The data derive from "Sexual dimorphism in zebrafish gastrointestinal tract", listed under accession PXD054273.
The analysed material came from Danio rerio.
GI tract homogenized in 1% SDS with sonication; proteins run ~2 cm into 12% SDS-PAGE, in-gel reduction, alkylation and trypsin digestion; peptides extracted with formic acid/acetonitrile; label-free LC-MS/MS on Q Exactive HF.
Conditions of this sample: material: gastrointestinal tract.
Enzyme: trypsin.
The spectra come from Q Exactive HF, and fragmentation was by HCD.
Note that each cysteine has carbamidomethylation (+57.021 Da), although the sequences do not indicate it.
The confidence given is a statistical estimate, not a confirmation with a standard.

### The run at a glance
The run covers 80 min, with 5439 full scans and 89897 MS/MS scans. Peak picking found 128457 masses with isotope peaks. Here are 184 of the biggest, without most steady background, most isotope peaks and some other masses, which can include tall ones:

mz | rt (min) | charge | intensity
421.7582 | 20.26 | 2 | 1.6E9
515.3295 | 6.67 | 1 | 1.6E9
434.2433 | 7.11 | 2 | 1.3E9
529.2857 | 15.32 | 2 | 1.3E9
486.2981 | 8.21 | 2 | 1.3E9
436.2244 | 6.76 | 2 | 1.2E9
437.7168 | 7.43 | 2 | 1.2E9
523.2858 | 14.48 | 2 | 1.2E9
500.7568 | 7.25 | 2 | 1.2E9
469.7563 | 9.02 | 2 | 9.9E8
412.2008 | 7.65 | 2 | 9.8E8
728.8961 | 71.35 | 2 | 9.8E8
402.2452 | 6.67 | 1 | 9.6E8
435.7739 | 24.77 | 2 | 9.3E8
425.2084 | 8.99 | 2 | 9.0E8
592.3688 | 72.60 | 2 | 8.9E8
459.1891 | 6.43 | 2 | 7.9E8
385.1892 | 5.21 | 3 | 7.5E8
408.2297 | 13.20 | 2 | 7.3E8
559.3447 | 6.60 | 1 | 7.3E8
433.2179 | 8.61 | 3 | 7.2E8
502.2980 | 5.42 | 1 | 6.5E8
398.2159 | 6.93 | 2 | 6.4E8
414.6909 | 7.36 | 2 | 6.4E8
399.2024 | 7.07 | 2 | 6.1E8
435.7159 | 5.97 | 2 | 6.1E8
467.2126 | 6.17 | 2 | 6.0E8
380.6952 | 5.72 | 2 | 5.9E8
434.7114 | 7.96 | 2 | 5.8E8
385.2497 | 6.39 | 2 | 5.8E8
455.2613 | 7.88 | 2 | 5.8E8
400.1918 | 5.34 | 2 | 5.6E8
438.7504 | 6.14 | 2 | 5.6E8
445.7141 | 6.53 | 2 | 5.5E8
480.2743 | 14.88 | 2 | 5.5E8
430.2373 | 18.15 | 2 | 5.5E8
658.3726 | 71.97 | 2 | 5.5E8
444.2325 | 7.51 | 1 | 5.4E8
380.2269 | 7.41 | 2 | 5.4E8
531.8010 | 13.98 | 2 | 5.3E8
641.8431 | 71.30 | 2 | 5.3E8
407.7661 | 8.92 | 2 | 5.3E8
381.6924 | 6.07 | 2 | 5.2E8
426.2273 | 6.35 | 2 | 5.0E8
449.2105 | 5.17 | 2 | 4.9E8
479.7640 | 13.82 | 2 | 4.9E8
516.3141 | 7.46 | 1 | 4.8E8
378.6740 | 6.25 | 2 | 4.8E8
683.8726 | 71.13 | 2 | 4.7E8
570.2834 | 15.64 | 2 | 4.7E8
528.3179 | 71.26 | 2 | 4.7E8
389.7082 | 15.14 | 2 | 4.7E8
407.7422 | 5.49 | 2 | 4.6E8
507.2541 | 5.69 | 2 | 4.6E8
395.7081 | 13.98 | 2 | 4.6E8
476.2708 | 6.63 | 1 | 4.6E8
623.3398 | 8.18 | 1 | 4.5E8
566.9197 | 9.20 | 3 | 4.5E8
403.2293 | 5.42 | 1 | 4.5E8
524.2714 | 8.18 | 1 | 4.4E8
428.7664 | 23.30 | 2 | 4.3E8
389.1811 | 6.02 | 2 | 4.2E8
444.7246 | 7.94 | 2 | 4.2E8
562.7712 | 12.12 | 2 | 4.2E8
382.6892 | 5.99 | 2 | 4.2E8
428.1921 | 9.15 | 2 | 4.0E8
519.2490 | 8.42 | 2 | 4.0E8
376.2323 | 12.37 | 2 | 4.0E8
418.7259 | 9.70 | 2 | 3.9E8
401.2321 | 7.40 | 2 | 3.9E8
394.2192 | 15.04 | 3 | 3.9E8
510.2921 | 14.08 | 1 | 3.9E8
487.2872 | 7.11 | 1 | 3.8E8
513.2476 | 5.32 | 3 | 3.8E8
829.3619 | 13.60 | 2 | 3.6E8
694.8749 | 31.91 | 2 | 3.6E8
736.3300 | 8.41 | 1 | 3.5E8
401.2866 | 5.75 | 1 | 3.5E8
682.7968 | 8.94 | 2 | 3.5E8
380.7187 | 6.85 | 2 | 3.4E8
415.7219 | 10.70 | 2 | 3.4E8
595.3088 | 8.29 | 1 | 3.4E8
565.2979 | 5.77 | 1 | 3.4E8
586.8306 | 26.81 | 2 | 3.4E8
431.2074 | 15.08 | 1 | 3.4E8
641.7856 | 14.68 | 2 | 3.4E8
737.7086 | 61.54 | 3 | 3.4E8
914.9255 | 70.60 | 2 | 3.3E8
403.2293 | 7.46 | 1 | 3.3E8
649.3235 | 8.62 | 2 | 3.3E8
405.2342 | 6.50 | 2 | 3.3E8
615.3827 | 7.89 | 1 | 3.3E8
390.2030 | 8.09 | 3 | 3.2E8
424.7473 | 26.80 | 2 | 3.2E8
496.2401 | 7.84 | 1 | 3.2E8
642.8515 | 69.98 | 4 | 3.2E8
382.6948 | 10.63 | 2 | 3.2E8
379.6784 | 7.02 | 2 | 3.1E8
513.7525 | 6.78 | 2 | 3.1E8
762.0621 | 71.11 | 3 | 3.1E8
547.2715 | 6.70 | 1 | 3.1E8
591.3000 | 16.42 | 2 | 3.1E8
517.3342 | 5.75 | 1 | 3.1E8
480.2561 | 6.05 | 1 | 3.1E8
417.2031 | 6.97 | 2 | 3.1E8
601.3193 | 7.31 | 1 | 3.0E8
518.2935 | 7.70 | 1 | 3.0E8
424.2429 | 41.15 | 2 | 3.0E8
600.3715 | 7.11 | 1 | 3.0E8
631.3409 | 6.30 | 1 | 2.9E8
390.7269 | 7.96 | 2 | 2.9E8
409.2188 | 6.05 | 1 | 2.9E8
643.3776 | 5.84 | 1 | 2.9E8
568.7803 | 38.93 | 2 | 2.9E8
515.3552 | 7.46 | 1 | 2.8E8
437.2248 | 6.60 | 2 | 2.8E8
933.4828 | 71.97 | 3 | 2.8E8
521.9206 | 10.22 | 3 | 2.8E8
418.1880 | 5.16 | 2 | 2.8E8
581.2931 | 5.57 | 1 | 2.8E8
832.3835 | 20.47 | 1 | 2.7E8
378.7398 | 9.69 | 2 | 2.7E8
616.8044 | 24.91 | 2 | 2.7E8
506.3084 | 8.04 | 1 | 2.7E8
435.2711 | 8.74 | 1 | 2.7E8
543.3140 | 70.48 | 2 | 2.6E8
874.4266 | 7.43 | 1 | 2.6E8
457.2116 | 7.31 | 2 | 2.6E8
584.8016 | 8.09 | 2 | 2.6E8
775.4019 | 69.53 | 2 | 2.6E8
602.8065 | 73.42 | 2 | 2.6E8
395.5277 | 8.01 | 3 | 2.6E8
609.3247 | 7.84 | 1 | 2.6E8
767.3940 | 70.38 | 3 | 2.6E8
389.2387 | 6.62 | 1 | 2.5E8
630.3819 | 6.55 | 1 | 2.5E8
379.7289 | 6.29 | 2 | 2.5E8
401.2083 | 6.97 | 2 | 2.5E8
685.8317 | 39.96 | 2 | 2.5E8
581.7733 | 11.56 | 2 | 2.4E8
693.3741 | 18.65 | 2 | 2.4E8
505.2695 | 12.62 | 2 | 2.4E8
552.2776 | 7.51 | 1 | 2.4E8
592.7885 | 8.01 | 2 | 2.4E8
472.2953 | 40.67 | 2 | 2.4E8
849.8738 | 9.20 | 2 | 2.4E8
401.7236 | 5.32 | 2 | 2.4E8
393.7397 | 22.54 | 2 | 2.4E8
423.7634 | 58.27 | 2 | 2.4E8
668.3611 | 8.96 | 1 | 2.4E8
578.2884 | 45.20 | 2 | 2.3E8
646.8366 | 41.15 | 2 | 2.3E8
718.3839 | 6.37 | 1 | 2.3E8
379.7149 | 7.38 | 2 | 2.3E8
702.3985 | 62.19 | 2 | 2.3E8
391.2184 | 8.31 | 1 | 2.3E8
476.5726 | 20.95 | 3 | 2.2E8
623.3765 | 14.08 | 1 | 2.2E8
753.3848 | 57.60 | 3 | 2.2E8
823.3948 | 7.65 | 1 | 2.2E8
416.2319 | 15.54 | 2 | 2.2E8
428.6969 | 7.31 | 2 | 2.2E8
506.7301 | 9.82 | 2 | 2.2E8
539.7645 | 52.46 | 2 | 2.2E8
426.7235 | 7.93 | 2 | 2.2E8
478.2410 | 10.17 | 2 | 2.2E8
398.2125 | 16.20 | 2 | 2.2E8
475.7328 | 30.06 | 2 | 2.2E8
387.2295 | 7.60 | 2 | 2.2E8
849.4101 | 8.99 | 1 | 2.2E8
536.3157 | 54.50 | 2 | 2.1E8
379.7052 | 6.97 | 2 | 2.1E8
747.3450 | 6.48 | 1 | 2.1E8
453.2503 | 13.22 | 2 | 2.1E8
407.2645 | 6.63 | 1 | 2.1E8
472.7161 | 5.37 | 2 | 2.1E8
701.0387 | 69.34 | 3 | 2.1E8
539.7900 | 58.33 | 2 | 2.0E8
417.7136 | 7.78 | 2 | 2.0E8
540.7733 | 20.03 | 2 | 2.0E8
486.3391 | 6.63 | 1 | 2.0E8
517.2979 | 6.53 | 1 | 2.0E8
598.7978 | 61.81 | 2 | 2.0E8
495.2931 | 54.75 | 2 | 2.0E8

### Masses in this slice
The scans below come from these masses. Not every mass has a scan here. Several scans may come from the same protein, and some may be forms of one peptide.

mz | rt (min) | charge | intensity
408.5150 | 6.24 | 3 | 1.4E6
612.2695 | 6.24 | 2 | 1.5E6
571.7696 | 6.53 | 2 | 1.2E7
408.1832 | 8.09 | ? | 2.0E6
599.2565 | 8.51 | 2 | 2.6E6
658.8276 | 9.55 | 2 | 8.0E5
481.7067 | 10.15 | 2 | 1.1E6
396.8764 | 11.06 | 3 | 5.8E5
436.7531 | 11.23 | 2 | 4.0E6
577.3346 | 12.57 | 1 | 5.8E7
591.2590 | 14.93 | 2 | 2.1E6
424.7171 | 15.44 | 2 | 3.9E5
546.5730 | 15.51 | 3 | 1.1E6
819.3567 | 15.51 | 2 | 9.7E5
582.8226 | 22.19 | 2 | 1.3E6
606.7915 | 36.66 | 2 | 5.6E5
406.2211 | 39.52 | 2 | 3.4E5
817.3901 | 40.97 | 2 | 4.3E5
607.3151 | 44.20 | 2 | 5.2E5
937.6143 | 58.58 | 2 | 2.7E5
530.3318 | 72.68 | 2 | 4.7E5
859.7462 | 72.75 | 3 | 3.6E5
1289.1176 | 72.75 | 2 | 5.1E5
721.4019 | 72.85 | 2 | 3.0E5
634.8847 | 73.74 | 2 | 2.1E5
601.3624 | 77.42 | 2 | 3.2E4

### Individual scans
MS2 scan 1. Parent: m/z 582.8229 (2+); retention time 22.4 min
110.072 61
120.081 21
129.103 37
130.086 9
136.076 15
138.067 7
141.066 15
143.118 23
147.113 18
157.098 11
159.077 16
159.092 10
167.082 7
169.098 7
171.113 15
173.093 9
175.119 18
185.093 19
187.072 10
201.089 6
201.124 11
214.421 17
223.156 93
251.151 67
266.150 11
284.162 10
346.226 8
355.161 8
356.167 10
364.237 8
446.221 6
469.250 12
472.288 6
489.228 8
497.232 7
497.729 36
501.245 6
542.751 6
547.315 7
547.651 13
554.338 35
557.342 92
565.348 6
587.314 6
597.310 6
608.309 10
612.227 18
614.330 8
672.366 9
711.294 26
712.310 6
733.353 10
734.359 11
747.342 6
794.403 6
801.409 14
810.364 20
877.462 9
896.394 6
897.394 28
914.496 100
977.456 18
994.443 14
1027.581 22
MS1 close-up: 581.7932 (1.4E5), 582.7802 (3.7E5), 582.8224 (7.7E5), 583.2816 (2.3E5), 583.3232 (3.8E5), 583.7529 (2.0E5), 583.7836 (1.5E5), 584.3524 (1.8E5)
Peaks accounted for: 110.072 = Imm-H | 169.098 = int(PA) | 173.093 = int(AT) | 175.119 = y1 | 223.156 = a2 | 251.151 = b2 | 346.226 = b3-H2O | 364.237 = b3 | 557.342 = y5 | 608.309 = b5 | 672.366 = y6 | 801.409 = y7 | 914.496 = y8 | 1027.581 = y9
Putative peptide: HIIEDPATLR
Chance of being right: 0.99
Next best: none
From: E3 ubiquitin-protein ligase HUWE1 isoform X1 (huwe1, A0AC58IK23)

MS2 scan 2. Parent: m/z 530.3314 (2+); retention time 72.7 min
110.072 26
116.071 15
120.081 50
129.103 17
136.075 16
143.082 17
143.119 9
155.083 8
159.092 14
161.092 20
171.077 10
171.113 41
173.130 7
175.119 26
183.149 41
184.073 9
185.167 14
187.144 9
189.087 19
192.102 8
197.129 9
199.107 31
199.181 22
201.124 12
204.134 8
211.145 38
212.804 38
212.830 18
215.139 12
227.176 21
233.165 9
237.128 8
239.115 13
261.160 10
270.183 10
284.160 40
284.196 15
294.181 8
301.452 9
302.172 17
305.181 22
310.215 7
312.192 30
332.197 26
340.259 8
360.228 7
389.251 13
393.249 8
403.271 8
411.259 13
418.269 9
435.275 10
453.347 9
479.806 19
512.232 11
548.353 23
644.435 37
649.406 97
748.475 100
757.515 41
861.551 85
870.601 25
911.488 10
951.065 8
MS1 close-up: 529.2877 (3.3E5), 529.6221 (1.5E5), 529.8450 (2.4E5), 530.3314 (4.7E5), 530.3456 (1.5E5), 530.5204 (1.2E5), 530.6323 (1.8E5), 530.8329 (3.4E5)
Peaks accounted for: 120.081 = Imm-F | 171.113 = a2 | 173.130 = int(VT-CO) | 175.119 = y1 | 183.149 = int(PL-CO) | 187.144 = int(TL-CO) | 197.129 = int(TL-H2O) | 199.107 = b2 | 199.181 = int(LL-CO) | 201.124 = int(VT) | 211.145 = int(PL) | 215.139 = int(TL) | 227.176 = int(LL) | 233.165 = int(LF-CO) | 261.160 = int(LF) | 284.196 = a3 | 294.181 = b3-H2O | 312.192 = b3 | 393.249 = b4-H2O | 411.259 = b4 | 435.275 = y3 | 479.806 = y8²⁺ | 548.353 = y4 | 649.406 = y5 | 748.475 = y6 | 861.551 = y7
Putative peptide: TPLVTLLFR
Chance of being right: 0.99
Next best: none
From: E3 ubiquitin-protein ligase HUWE1 isoform X1 (huwe1, A0AC58IK23)

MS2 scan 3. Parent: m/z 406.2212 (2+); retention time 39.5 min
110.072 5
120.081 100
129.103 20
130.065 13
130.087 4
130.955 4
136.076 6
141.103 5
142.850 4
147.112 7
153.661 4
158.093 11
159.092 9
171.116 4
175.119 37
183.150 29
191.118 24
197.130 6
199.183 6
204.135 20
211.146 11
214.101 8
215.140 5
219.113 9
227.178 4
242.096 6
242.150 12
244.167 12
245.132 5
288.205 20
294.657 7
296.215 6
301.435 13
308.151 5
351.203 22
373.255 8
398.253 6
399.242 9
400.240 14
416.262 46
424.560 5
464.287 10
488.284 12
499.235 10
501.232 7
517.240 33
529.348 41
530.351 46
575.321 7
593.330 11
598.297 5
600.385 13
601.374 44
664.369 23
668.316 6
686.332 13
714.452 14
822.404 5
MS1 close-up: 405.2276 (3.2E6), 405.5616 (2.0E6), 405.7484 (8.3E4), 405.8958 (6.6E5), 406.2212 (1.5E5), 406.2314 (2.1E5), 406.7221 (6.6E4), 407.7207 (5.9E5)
Peaks accounted for: 120.081 = Imm-F | 129.103 = y1-H2O | 130.087 = y1-NH3 | 147.112 = y1 | 191.118 = a2 | 204.135 = y2 | 219.113 = b2 | 351.203 = y3 | 464.287 = y4 | 575.321 = y5-H2O | 593.330 = y5 | 664.369 = y6
Putative peptide: FAEIFGK
Chance of being right: 0.99
Next best: none
From: Bcl-2-like protein 1 (bcl2l1, Q90Z98)
Likely co-fragmented peptide: DKWSPALQIR (3+), giving 175.119 = y1 | 288.205 = y2 | 416.262 = y3 | 517.240 = b4 | 529.348 = y4 | 600.385 = y5

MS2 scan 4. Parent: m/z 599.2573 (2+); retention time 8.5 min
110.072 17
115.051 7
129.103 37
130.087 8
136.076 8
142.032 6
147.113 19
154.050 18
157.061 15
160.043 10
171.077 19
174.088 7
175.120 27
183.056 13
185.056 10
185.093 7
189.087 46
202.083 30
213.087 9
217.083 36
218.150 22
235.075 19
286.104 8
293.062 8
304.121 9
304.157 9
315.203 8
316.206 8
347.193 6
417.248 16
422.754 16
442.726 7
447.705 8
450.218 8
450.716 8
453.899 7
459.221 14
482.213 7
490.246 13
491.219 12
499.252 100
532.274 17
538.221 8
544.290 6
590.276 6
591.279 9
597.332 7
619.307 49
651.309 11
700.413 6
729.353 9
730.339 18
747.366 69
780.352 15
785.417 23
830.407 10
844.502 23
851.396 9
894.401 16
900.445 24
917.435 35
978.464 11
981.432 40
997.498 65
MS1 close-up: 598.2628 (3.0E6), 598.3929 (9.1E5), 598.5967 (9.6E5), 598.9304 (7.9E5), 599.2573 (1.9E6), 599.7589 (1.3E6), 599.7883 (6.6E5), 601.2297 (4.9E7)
Peaks accounted for: 175.120 = y1 | 189.087 = a2 | 217.083 = b2 | 286.104 = b3-H2O | 417.248 = y3 | 447.705 = y7²⁺ | 459.221 = y8-CH4SO²⁺ | 482.213 = y8-H2O²⁺ | 491.219 = y8²⁺ | 532.274 = y4 | 619.307 = y5 | 729.353 = y6-H2O | 730.339 = y6-NH3 | 747.366 = y6 | 830.407 = y7-CH4SO | 894.401 = y7 | 917.435 = y8-CH4SO | 981.432 = y8
Putative peptide: SESM(ox)QSDLER
Chance of being right: 0.99
Next best: none
From: Tetraspanin-13a (tspan13a, Q6DG37)

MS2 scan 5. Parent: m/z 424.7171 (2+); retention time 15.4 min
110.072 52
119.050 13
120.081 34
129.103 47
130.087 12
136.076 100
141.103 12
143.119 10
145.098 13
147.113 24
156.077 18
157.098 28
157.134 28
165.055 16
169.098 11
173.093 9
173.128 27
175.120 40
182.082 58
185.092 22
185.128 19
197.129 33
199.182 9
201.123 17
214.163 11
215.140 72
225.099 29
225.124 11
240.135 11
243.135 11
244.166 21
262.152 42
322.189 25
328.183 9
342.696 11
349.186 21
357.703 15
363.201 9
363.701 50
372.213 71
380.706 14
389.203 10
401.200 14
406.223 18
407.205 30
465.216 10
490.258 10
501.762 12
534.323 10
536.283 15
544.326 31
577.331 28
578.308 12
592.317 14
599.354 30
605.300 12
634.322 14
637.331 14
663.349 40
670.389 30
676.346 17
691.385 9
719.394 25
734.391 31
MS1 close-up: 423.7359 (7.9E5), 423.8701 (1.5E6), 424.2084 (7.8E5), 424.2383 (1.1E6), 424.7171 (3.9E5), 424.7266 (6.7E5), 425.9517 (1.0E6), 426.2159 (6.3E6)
Peaks accounted for: 145.098 = a2 | 173.093 = b2 | 175.120 = y1 | 389.203 = y7²⁺ | 605.300 = y5 | 676.346 = y6
Putative peptide: ATAMDLAR
Chance of being right: 0.70
Next best: none
From: Uncharacterized protein LOC492491 (dhrs13a.1, A0A8M1N3E3), if the peptide is right

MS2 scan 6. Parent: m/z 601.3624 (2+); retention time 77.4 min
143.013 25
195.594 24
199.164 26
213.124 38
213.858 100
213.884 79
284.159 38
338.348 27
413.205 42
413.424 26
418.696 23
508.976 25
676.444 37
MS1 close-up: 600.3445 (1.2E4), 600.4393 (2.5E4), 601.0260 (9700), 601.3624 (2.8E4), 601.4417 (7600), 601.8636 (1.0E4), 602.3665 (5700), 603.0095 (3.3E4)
Peaks accounted for: 213.124 = b2 | 284.159 = b3 | 413.205 = b4 | 676.444 = y6
Putative peptide: (fo)-ALAELFGLLVK
Chance of being right: 0.40
Next best: none
From: E3 ubiquitin-protein ligase HUWE1 isoform X1 (huwe1, A0AC58IK23), if the peptide is right

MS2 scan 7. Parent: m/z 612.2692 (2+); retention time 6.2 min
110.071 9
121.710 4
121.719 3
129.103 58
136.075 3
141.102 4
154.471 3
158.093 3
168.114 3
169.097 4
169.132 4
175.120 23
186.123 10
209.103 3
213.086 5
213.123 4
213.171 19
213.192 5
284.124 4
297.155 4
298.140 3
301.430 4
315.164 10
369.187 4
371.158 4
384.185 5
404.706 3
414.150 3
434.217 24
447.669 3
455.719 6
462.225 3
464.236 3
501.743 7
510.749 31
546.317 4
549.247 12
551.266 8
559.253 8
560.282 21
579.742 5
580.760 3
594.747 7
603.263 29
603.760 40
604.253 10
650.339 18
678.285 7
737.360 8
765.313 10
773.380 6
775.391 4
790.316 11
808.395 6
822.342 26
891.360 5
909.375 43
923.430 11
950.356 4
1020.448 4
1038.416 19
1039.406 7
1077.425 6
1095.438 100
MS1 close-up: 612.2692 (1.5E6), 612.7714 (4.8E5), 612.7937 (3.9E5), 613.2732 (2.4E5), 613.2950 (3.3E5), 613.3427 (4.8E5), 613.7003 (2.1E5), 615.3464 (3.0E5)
Peaks accounted for: 158.093 = y1-NH3 | 168.114 = b2-H2O | 169.097 = b2-NH3 | 175.120 = y1 | 186.123 = b2 | 297.155 = b3-H2O | 298.140 = b3-NH3 | 315.164 = b3 | 384.185 = b4-H2O | 434.217 = y3 | 549.247 = y4 | 603.263 = prec-H2O²⁺ | 603.760 = prec-NH3²⁺ | 678.285 = y5 | 765.313 = y6 | 790.316 = b8 | 822.342 = y7 | 891.360 = y8-H2O | 909.375 = y8 | 950.356 = b9 | 1038.416 = y9 | 1077.425 = y10-H2O | 1095.438 = y10
Putative peptide: KGESGSEDCVR
Chance of being right: 0.99
Next best: none
From: Isoleucine--tRNA ligase, cytoplasmic (iars1, A0A8N7UZX0)

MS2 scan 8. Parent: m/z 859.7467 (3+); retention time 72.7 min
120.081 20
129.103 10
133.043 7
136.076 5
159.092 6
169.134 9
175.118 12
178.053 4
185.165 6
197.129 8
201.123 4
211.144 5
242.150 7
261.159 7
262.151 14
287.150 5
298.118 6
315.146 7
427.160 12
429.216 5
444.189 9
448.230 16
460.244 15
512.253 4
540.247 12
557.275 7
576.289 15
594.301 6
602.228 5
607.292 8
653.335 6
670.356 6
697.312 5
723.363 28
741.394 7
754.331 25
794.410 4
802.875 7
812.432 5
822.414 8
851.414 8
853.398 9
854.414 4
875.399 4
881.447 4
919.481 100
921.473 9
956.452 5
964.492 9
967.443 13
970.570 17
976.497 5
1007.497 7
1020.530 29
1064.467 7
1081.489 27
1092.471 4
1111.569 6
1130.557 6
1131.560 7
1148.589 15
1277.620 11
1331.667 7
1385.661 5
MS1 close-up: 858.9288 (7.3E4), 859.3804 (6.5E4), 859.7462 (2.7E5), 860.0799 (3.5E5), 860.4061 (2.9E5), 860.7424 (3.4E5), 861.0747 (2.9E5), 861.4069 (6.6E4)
Peaks accounted for: 120.081 = Imm-F | 133.043 = Imm-C(cam) | 159.092 = Imm-W | 169.134 = int(PV-CO) | 175.118 = y1 | 197.129 = int(PV) | 262.151 = y2 | 287.150 = a2 | 298.118 = b2-NH3 | 315.146 = b2 | 427.160 = b3-NH3 | 429.216 = int(WEL) | 444.189 = b3 | 448.230 = y3 | 460.244 = y7²⁺ | 540.247 = b4-NH3 | 557.275 = b4 | 576.289 = y4 | 602.228 = int(PSCEQ) | 653.335 = b5-NH3 | 670.356 = b5 | 723.363 = y5 | 741.394 = b6 | 754.331 = y12-NH3²⁺ | 802.875 = y13-NH3²⁺ | 812.432 = b7 | 881.447 = b8-H2O | 919.481 = y7 | 1020.530 = y8 | 1131.560 = y9-NH3 | 1148.589 = y9 | 1277.620 = y10
Putative peptide: QWELLAASGPSCEQTPVFQWSR
Chance of being right: 0.99
Next best: none
From: Phospholipase B-like 2 isoform X1 (plbd2, A0AC58GCU0)

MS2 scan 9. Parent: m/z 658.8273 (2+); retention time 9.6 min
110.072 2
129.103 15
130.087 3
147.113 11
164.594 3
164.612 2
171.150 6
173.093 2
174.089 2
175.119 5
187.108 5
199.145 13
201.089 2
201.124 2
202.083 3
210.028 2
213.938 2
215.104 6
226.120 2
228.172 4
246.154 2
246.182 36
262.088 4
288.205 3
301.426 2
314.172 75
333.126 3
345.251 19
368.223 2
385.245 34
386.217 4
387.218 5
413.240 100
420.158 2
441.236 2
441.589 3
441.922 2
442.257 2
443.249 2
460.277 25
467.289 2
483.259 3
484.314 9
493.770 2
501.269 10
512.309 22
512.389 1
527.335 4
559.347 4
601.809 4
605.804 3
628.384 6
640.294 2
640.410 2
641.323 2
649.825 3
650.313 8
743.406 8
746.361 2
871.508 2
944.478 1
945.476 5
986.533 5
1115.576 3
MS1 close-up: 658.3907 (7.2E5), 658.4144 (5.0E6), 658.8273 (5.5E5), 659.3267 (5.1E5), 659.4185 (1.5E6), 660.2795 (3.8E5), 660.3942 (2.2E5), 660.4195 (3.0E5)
Peaks accounted for: 174.089 = a2 | 175.119 = y1 | 202.083 = b2 | 246.154 = y2 | 493.770 = y9²⁺ | 527.335 = y5 | 601.809 = y11²⁺ | 628.384 = y6 | 649.825 = prec-H2O²⁺ | 650.313 = prec-NH3²⁺ | 743.406 = y7 | 871.508 = y8 | 986.533 = y9 | 1115.576 = y10
Putative peptide: NSEDKDTPALAR
Chance of being right: 0.90
Next best: none
From: E3 ubiquitin-protein ligase HUWE1 isoform X1 (huwe1, A0AC58IK23)

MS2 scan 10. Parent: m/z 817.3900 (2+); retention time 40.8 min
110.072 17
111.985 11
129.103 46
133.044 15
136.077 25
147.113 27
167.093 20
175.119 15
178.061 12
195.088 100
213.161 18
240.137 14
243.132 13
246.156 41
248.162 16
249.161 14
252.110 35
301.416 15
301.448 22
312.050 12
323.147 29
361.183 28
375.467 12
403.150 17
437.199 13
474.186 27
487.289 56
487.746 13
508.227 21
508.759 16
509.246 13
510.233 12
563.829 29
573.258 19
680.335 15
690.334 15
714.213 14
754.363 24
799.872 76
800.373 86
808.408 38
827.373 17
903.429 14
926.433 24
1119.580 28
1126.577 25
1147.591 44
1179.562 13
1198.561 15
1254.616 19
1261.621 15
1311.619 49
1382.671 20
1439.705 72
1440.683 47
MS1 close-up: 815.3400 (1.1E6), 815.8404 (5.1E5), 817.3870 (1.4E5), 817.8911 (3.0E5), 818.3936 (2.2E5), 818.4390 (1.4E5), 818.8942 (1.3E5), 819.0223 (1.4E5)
Peaks accounted for: no assignments
Putative peptide: unassigned

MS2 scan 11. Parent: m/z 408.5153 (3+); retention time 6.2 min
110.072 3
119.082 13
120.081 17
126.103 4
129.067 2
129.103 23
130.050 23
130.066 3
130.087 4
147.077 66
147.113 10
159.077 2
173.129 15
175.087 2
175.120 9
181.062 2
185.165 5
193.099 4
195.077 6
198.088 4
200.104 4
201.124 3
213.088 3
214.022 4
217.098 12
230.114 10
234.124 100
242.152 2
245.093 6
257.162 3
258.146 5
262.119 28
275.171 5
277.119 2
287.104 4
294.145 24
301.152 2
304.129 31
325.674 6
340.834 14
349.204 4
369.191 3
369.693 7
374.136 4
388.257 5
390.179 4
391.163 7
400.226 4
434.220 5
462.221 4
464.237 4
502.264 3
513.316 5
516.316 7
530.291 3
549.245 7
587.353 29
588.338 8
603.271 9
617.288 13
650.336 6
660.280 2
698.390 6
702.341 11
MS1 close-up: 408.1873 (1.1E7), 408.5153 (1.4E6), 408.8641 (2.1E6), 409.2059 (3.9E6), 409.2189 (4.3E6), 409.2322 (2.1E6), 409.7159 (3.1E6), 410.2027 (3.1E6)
Same neutral mass as scan 7, in a different charge state and at about the same time. Recurring here: that scan's y1, y3 and y4.
Peaks accounted for: 175.120 = y1 | 230.114 = b5²⁺ | 257.162 = y2-NH3 | 434.220 = y3 | 549.245 = y4 | 660.280 = y5-H2O
Putative peptide: KGESGSEDCVR
Chance of being right: 0.70
Next best: none
From: Isoleucine--tRNA ligase, cytoplasmic (iars1, A0A8N7UZX0), if the peptide is right

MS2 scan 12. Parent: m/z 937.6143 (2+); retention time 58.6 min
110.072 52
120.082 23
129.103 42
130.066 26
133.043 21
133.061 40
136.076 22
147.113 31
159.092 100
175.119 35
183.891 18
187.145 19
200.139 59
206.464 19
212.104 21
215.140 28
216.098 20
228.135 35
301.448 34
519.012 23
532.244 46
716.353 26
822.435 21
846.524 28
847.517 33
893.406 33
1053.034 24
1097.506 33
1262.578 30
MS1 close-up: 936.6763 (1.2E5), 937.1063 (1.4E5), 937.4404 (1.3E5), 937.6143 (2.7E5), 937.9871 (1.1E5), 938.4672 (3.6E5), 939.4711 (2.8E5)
Peaks accounted for: no assignments
Putative peptide: not identified

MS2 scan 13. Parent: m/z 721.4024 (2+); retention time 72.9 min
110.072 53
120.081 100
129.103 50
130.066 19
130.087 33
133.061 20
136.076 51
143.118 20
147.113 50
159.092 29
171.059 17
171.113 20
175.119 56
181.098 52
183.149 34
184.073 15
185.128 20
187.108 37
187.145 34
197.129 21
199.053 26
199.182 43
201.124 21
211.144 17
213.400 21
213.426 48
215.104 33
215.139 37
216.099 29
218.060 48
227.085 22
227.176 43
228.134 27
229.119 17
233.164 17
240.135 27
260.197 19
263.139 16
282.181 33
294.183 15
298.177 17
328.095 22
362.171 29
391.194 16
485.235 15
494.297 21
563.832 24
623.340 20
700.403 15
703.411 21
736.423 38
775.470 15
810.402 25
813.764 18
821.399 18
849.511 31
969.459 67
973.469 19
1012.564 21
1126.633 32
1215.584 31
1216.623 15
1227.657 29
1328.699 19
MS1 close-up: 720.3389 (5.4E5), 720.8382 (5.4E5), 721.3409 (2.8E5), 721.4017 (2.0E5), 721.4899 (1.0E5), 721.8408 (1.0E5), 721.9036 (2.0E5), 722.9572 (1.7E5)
Peaks accounted for: 120.081 = Imm-F | 129.103 = y1-H2O | 130.087 = y1-NH3 | 136.076 = Imm-Y | 147.113 = y1 | 187.145 = a2 | 197.129 = b2-H2O | 215.139 = b2 | 260.197 = y2 | 298.177 = b3-H2O | 494.297 = y4 | 623.340 = y5 | 736.423 = y6 | 849.511 = y7 | 1012.564 = y8 | 1126.633 = y9 | 1227.657 = y10 | 1328.699 = y11
Putative peptide: ITTNYLLESFIK
Chance of being right: 0.99
Next best: none
From: Ectonucleoside triphosphate diphosphohydrolase 8 isoform X1 (entpd8, A0AC58JR11)

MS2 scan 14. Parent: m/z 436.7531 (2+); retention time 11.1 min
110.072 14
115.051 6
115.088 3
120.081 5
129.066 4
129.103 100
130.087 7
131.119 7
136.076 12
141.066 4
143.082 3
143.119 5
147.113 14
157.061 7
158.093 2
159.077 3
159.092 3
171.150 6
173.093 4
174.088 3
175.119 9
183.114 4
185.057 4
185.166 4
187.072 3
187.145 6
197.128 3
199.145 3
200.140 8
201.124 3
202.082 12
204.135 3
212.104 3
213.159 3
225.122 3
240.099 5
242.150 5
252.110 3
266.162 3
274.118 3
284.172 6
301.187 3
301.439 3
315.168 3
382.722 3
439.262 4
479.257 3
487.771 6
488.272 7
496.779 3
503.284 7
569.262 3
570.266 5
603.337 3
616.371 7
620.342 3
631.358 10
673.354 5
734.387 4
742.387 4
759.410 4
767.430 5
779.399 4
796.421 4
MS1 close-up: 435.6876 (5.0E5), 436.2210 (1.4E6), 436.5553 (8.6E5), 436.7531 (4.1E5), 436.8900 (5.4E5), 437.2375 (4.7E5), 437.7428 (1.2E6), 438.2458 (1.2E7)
Peaks accounted for: 110.072 = Imm-H | 129.103 = y1-H2O | 130.087 = y1-NH3 | 136.076 = Imm-Y | 147.113 = y1 | 225.122 = b2-NH3 | 242.150 = b2 | 266.162 = y2-H2O | 284.172 = y2 | 631.358 = y5 | 742.387 = y6-NH3 | 759.410 = y6
Putative peptide: LQAYLHK
Chance of being right: 0.45
Next best: none
From: Ectonucleoside triphosphate diphosphohydrolase 8 isoform X1 (entpd8, A0AC58JR11), if the peptide is right

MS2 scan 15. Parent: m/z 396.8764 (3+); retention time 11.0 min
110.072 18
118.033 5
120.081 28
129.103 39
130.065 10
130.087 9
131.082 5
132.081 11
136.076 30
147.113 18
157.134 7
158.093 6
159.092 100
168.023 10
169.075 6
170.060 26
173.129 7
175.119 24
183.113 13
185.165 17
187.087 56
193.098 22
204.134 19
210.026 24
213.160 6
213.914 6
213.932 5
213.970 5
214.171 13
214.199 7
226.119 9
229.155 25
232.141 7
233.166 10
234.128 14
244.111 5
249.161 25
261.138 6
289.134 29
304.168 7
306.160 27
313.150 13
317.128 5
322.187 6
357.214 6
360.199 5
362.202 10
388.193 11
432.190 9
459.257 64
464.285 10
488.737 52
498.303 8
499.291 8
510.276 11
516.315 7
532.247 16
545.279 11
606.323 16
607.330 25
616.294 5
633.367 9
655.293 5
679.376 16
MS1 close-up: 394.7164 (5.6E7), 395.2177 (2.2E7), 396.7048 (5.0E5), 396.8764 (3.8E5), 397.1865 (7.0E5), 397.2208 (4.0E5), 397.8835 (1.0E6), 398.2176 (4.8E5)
Peaks accounted for: 158.093 = y1-NH3 | 175.119 = y1 | 185.165 = a2 | 213.160 = b2 | 232.141 = y2 | 357.214 = b6²⁺ | 432.190 = y7²⁺ | 488.737 = y8²⁺ | 545.279 = y9²⁺
Putative peptide: VILACRDEGR
Chance of being right: 0.90
Next best: none
From: Uncharacterized protein LOC492491 (dhrs13a.1, A0A8M1N3E3)

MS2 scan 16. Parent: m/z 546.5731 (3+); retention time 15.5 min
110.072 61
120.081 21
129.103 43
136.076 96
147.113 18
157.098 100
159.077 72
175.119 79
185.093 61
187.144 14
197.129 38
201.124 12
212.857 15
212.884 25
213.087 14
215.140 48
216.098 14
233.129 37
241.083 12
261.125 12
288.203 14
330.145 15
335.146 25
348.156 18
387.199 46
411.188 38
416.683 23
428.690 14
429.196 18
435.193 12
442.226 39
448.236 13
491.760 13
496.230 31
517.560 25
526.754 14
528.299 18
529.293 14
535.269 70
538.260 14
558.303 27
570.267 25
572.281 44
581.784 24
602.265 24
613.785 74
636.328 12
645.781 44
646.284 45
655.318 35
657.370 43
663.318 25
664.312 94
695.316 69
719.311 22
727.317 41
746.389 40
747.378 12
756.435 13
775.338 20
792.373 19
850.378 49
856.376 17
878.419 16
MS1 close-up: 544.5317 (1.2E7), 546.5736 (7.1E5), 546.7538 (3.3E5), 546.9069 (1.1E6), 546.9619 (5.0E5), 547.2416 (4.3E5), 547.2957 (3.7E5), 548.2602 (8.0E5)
Peaks accounted for: 110.072 = Imm-H | 136.076 = Imm-Y | 157.098 = a2 | 175.119 = y1 | 185.093 = b2 | 330.145 = b3-H2O | 348.156 = b3 | 387.199 = y3 | 428.690 = y7²⁺ | 435.193 = b4 | 517.560 = y13³⁺ | 570.267 = y10-CH4SO²⁺ | 572.281 = y5 | 602.265 = y10²⁺ | 613.785 = y11-CH4SO²⁺ | 645.781 = y11²⁺ | 646.284 = y11²⁺ iso1 | 655.318 = y6-CH4SO | 695.316 = y12-CH4SO²⁺ | 719.311 = y6 | 727.317 = y12²⁺ | 792.373 = y7-CH4SO | 856.376 = y7
Putative peptide: SPYSSLM(ox)HM(ox)GQPDR
Chance of being right: 0.99
Next best: none
From: Phospholipase B-like 2 isoform X1 (plbd2, A0AC58GCU0)

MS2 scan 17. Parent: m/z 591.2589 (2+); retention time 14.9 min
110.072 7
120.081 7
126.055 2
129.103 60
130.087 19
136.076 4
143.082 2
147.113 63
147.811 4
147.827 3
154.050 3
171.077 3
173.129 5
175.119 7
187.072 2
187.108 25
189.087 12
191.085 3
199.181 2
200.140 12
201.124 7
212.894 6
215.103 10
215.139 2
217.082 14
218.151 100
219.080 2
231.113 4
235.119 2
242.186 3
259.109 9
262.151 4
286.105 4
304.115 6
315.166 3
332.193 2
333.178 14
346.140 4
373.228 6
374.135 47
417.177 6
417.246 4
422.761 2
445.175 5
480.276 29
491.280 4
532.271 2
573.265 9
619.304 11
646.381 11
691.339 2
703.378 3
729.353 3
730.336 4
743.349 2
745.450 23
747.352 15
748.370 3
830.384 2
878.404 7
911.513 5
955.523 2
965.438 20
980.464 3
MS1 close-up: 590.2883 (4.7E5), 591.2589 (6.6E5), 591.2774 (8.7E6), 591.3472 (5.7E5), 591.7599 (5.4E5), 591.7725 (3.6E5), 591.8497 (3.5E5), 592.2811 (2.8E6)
Relative to scan 4, the neutral mass is about 16.00 Da lighter. Shared peaks include that scan's b2, y1, y3, y4 and y5. Moved by the same mass: scan 4's y7 to 878.404, y8 to 965.438.
Peaks accounted for: 175.119 = y1 | 189.087 = a2 | 217.082 = b2 | 286.105 = b3-H2O | 304.115 = b3 | 417.246 = y3 | 532.271 = y4 | 619.304 = y5 | 729.353 = y6-H2O | 730.336 = y6-NH3 | 878.404 = y7 | 965.438 = y8
Putative peptide: SESMQSDLER
Chance of being right: 0.99
Next best: none
From: Tetraspanin-13a (tspan13a, Q6DG37)

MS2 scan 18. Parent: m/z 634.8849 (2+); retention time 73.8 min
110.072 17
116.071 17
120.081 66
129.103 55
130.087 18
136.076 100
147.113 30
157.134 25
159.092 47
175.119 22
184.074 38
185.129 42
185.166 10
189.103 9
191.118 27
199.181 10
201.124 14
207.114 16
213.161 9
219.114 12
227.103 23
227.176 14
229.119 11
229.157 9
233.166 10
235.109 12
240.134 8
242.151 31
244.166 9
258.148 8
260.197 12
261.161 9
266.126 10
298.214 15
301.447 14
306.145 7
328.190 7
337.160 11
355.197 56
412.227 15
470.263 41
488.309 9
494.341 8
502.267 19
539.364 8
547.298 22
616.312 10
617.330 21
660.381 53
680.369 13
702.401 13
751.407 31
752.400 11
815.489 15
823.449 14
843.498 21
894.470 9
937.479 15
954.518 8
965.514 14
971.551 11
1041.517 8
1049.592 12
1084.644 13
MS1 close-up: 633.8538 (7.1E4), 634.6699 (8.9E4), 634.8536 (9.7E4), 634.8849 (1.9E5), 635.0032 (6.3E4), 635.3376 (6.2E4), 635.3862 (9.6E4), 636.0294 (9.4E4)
Peaks accounted for: 116.071 = y1 | 120.081 = Imm-F | 157.134 = a2 | 185.129 = b2 | 244.166 = y2 | 298.214 = b3 | 355.197 = y3-H2O | 470.263 = y4 | 502.267 = int(FPEK) | 539.364 = b5 | 617.330 = y5 | 843.498 = y7 | 971.551 = y8 | 1084.644 = y9
Putative peptide: ALLQLLFPEKP
Chance of being right: 0.99
Next best: none
From: Slc38a3 protein (slc38a5b, Q6DG25)

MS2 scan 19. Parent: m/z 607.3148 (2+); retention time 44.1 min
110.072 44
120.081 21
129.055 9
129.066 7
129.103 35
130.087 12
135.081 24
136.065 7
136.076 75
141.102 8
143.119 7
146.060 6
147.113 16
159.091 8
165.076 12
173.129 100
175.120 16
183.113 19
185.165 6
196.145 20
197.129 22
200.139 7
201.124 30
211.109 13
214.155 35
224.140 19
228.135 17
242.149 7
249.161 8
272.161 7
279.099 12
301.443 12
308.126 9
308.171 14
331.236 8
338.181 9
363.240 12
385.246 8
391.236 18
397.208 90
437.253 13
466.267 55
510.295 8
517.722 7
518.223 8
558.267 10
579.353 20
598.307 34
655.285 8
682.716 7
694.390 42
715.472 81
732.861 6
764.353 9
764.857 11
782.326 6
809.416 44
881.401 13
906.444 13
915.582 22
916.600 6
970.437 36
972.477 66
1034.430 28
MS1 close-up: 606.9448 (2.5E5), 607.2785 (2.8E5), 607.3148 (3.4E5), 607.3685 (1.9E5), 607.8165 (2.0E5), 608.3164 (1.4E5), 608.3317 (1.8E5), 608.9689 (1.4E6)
Peaks accounted for: 136.076 = Imm-Y | 175.120 = y1 | 214.155 = a2 | 224.140 = b2-H2O | 242.149 = b2 | 338.181 = y2 | 437.253 = y3 | 598.307 = prec-H2O²⁺ | 694.390 = y6 | 809.416 = y7 | 972.477 = y8
Putative peptide: QLYDSGLVYR
Chance of being right: 0.99
Next best: none
From: Isoleucine--tRNA ligase, cytoplasmic (iars1, A0A8N7UZX0)

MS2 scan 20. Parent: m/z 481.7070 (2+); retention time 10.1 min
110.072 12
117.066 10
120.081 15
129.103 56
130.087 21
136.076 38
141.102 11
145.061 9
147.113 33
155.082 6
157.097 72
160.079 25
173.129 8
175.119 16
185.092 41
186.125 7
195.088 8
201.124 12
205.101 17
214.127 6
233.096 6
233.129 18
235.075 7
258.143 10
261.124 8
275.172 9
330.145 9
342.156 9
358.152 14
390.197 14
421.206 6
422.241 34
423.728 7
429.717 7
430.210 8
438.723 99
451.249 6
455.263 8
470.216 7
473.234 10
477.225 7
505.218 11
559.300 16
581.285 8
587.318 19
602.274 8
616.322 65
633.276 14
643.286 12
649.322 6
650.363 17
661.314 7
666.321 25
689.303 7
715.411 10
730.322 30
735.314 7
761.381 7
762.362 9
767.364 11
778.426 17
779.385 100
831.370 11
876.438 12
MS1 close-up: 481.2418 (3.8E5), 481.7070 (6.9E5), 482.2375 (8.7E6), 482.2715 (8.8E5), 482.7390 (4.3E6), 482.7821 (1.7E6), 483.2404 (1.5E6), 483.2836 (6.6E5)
Peaks accounted for: 120.081 = Imm-F | 175.119 = y1 | 205.101 = a2 | 233.096 = b2 | 643.286 = y5 | 666.321 = y6-CH4SO | 730.322 = y6 | 767.364 = y7-CH4SO | 831.370 = y7
Putative peptide: MTSSSM(ox)FR
Chance of being right: 0.90
Next best: none
From: Phospholipase B-like 2 isoform X1 (plbd2, A0AC58GCU0)

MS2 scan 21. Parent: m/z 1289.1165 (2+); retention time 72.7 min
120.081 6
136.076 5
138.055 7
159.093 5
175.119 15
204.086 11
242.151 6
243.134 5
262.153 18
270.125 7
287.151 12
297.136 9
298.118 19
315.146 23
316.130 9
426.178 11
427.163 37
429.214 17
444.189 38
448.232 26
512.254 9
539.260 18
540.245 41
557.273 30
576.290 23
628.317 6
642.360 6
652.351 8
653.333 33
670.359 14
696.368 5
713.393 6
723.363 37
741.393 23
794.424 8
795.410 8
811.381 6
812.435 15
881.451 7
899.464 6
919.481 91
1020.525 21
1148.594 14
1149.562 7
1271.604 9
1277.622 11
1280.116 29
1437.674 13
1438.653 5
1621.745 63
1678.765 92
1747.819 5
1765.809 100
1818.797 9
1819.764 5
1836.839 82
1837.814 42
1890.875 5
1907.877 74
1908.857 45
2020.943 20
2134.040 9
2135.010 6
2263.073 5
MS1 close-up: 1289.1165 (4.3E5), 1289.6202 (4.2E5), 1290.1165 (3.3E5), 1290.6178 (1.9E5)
The same neutral mass as scan 8, at another charge and at about the same time. Shared peaks include scan 8's y2, y3, y4, y5, y7, y8, y9 and y10.
Peaks accounted for: 120.081 = Imm-F | 159.093 = Imm-W | 175.119 = y1 | 243.134 = int(EL) | 262.153 = y2 | 287.151 = a2 | 297.136 = b2-H2O | 298.118 = b2-NH3 | 315.146 = b2 | 316.130 = int(WE) | 426.178 = b3-H2O | 427.163 = b3-NH3 | 429.214 = int(WEL) | 444.189 = b3 | 448.232 = y3 | 539.260 = b4-H2O | 540.245 = b4-NH3 | 557.273 = b4 | 576.290 = y4 | 642.360 = a5 | 652.351 = b5-H2O | 653.333 = b5-NH3 | 670.359 = b5 | 723.363 = y5 | 741.393 = b6 | 794.424 = b7-H2O | 795.410 = b7-NH3 | 811.381 = y13²⁺ | 812.435 = b7 | 881.451 = b8-H2O | 899.464 = b8 | 919.481 = y7 | 1020.525 = y8 | 1148.594 = y9 | 1277.622 = y10 | 1280.116 = prec-H2O²⁺ | 1437.674 = y11 | 1621.745 = y13 | 1678.765 = y14 | 1765.809 = y15 | 1836.839 = y16 | 1890.875 = y17-NH3 | 1907.877 = y17 | 2020.943 = y18 | 2134.040 = y19 | 2263.073 = y20
Putative peptide: QWELLAASGPSCEQTPVFQWSR
Chance of being right: 0.99
Next best: none
From: Phospholipase B-like 2 isoform X1 (plbd2, A0AC58GCU0)

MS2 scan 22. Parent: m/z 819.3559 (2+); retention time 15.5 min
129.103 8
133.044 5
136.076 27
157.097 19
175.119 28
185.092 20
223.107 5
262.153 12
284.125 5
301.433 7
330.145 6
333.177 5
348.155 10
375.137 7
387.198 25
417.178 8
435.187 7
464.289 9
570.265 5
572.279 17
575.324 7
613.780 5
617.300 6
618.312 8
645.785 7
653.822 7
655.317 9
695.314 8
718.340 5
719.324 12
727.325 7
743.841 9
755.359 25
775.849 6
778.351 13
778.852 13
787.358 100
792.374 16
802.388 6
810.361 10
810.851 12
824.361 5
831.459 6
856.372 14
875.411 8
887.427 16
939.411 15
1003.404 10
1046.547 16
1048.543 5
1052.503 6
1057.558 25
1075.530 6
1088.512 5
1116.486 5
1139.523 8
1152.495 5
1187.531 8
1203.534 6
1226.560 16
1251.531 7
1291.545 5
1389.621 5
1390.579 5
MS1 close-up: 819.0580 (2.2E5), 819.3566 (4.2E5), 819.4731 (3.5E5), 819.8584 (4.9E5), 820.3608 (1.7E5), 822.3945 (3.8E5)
The same neutral mass as scan 16, at another charge and at about the same time. The peaks in common include scan 16's b4, y1, y3, y5, y6, y7, y11²⁺ and y12²⁺.
Peaks accounted for: 136.076 = Imm-Y | 157.097 = a2 | 175.119 = y1 | 185.092 = b2 | 330.145 = b3-H2O | 348.155 = b3 | 387.198 = y3 | 417.178 = b4-H2O | 435.187 = b4 | 572.279 = y5 | 613.780 = y11-CH4SO²⁺ | 617.300 = b6-H2O | 645.785 = y11²⁺ | 655.317 = y6-CH4SO | 695.314 = y12-CH4SO²⁺ | 718.340 = b7-CH4SO | 719.324 = y6 | 727.325 = y12²⁺ | 743.841 = y13-CH4SO²⁺ | 775.849 = y13²⁺ | 787.358 = prec-CH4SO²⁺ | 792.374 = y7-CH4SO | 810.361 = prec-H2O²⁺ | 810.851 = prec-NH3²⁺ | 856.372 = y7 | 939.411 = y8-CH4SO | 1003.404 = y8 | 1116.486 = y9 | 1139.523 = y10-CH4SO | 1203.534 = y10 | 1226.560 = y11-CH4SO | 1251.531 = b11 | 1389.621 = y12-CH4SO
Putative peptide: SPYSSLM(ox)HM(ox)GQPDR
Chance of being right: 0.99
Next best: none
From: Phospholipase B-like 2 isoform X1 (plbd2, A0AC58GCU0)

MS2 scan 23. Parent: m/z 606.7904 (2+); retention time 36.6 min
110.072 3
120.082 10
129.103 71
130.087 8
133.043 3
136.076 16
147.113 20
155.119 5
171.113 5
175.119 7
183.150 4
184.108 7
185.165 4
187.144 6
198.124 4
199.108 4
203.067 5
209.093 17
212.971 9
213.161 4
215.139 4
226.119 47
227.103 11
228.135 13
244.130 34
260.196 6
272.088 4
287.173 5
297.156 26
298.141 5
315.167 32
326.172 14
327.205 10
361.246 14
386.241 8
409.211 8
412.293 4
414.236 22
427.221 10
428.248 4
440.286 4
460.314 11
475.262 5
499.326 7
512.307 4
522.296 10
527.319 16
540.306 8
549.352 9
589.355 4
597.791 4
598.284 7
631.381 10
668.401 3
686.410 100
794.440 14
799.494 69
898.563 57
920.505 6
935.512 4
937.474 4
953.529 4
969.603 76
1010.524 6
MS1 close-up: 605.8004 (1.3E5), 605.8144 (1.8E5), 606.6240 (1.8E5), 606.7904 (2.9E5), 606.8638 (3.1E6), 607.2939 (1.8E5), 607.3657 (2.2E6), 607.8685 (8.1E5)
Peaks accounted for: 136.076 = Imm-Y | 175.119 = y1 | 203.067 = b2 | 272.088 = b3-H2O | 597.791 = prec-H2O²⁺ | 598.284 = prec-NH3²⁺ | 631.381 = y5 | 794.440 = y6 | 1010.524 = y8
Putative peptide: SDSEYTILER
Chance of being right: 0.90
Next best: none
From: Isoleucine--tRNA ligase, cytoplasmic (iars1, A0A8N7UZX0)
Likely co-fragmented peptide: DKAVLPEVTIK (2+), giving 147.113 = y1 | 244.130 = b2 | 260.196 = y2 | 315.167 = b3 | 361.246 = y3 | 414.236 = b4 | 460.314 = y4 | 527.319 = b5 | 589.355 = y5 | 686.410 = y6 | 799.494 = y7 | 898.563 = y8 | 953.529 = b9 | 969.603 = y9

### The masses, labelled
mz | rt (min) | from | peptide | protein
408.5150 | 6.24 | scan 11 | KGESGSEDCVR (uncertain) | iars1, if the peptide is right
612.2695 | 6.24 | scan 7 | KGESGSEDCVR | iars1
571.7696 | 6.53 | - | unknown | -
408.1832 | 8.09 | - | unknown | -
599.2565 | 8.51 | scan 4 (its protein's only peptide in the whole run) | SESM(ox)QSDLER | tspan13a (rests on one peptide)
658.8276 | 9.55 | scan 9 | NSEDKDTPALAR | huwe1
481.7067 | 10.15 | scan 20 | MTSSSM(ox)FR | plbd2
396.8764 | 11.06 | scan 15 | VILACRDEGR | dhrs13a.1
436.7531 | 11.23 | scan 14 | LQAYLHK (only a guess) | entpd8, if the peptide is right
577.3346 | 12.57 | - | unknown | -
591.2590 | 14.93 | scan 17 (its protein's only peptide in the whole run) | SESMQSDLER | tspan13a (rests on one peptide)
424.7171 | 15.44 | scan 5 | ATAMDLAR (uncertain) | dhrs13a.1, if the peptide is right
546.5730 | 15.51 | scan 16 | SPYSSLM(ox)HM(ox)GQPDR | plbd2
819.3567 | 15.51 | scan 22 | SPYSSLM(ox)HM(ox)GQPDR | plbd2
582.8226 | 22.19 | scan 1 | HIIEDPATLR | huwe1
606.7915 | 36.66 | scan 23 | SDSEYTILER | iars1
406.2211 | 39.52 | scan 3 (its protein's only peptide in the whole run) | FAEIFGK | bcl2l1 (rests on one peptide)
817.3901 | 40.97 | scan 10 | unknown | -
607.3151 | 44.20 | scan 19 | QLYDSGLVYR | iars1
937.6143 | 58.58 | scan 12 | unknown | -
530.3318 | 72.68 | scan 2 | TPLVTLLFR | huwe1
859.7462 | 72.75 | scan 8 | QWELLAASGPSCEQTPVFQWSR | plbd2
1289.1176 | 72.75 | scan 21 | QWELLAASGPSCEQTPVFQWSR | plbd2
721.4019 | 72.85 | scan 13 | ITTNYLLESFIK | entpd8
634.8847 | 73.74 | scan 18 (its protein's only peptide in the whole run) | ALLQLLFPEKP | slc38a5b (rests on one peptide)
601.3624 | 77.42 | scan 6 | (fo)-ALAELFGLLVK (only a guess) | huwe1, if the peptide is right

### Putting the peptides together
- Scans 1, 2 and 9: 3 peptides of E3 ubiquitin-protein ligase HUWE1 isoform X1 (huwe1, A0AC58IK23). These scans cover residues 1900-1918 and 2209-2220 of its 4569 residues. Scan 6 may belong here too.
- Scans 7, 19 and 23: 3 peptides of Isoleucine--tRNA ligase, cytoplasmic (iars1, A0A8N7UZX0). These scans cover residues 165-174, 269-278 and 743-753 of its 1271 residues. Scan 11 may belong here too.
- Scans 8, 16, 20, 21 and 22: 3 peptides of Phospholipase B-like 2 isoform X1 (plbd2, A0AC58GCU0). These scans cover residues 469-512 of its 524 residues.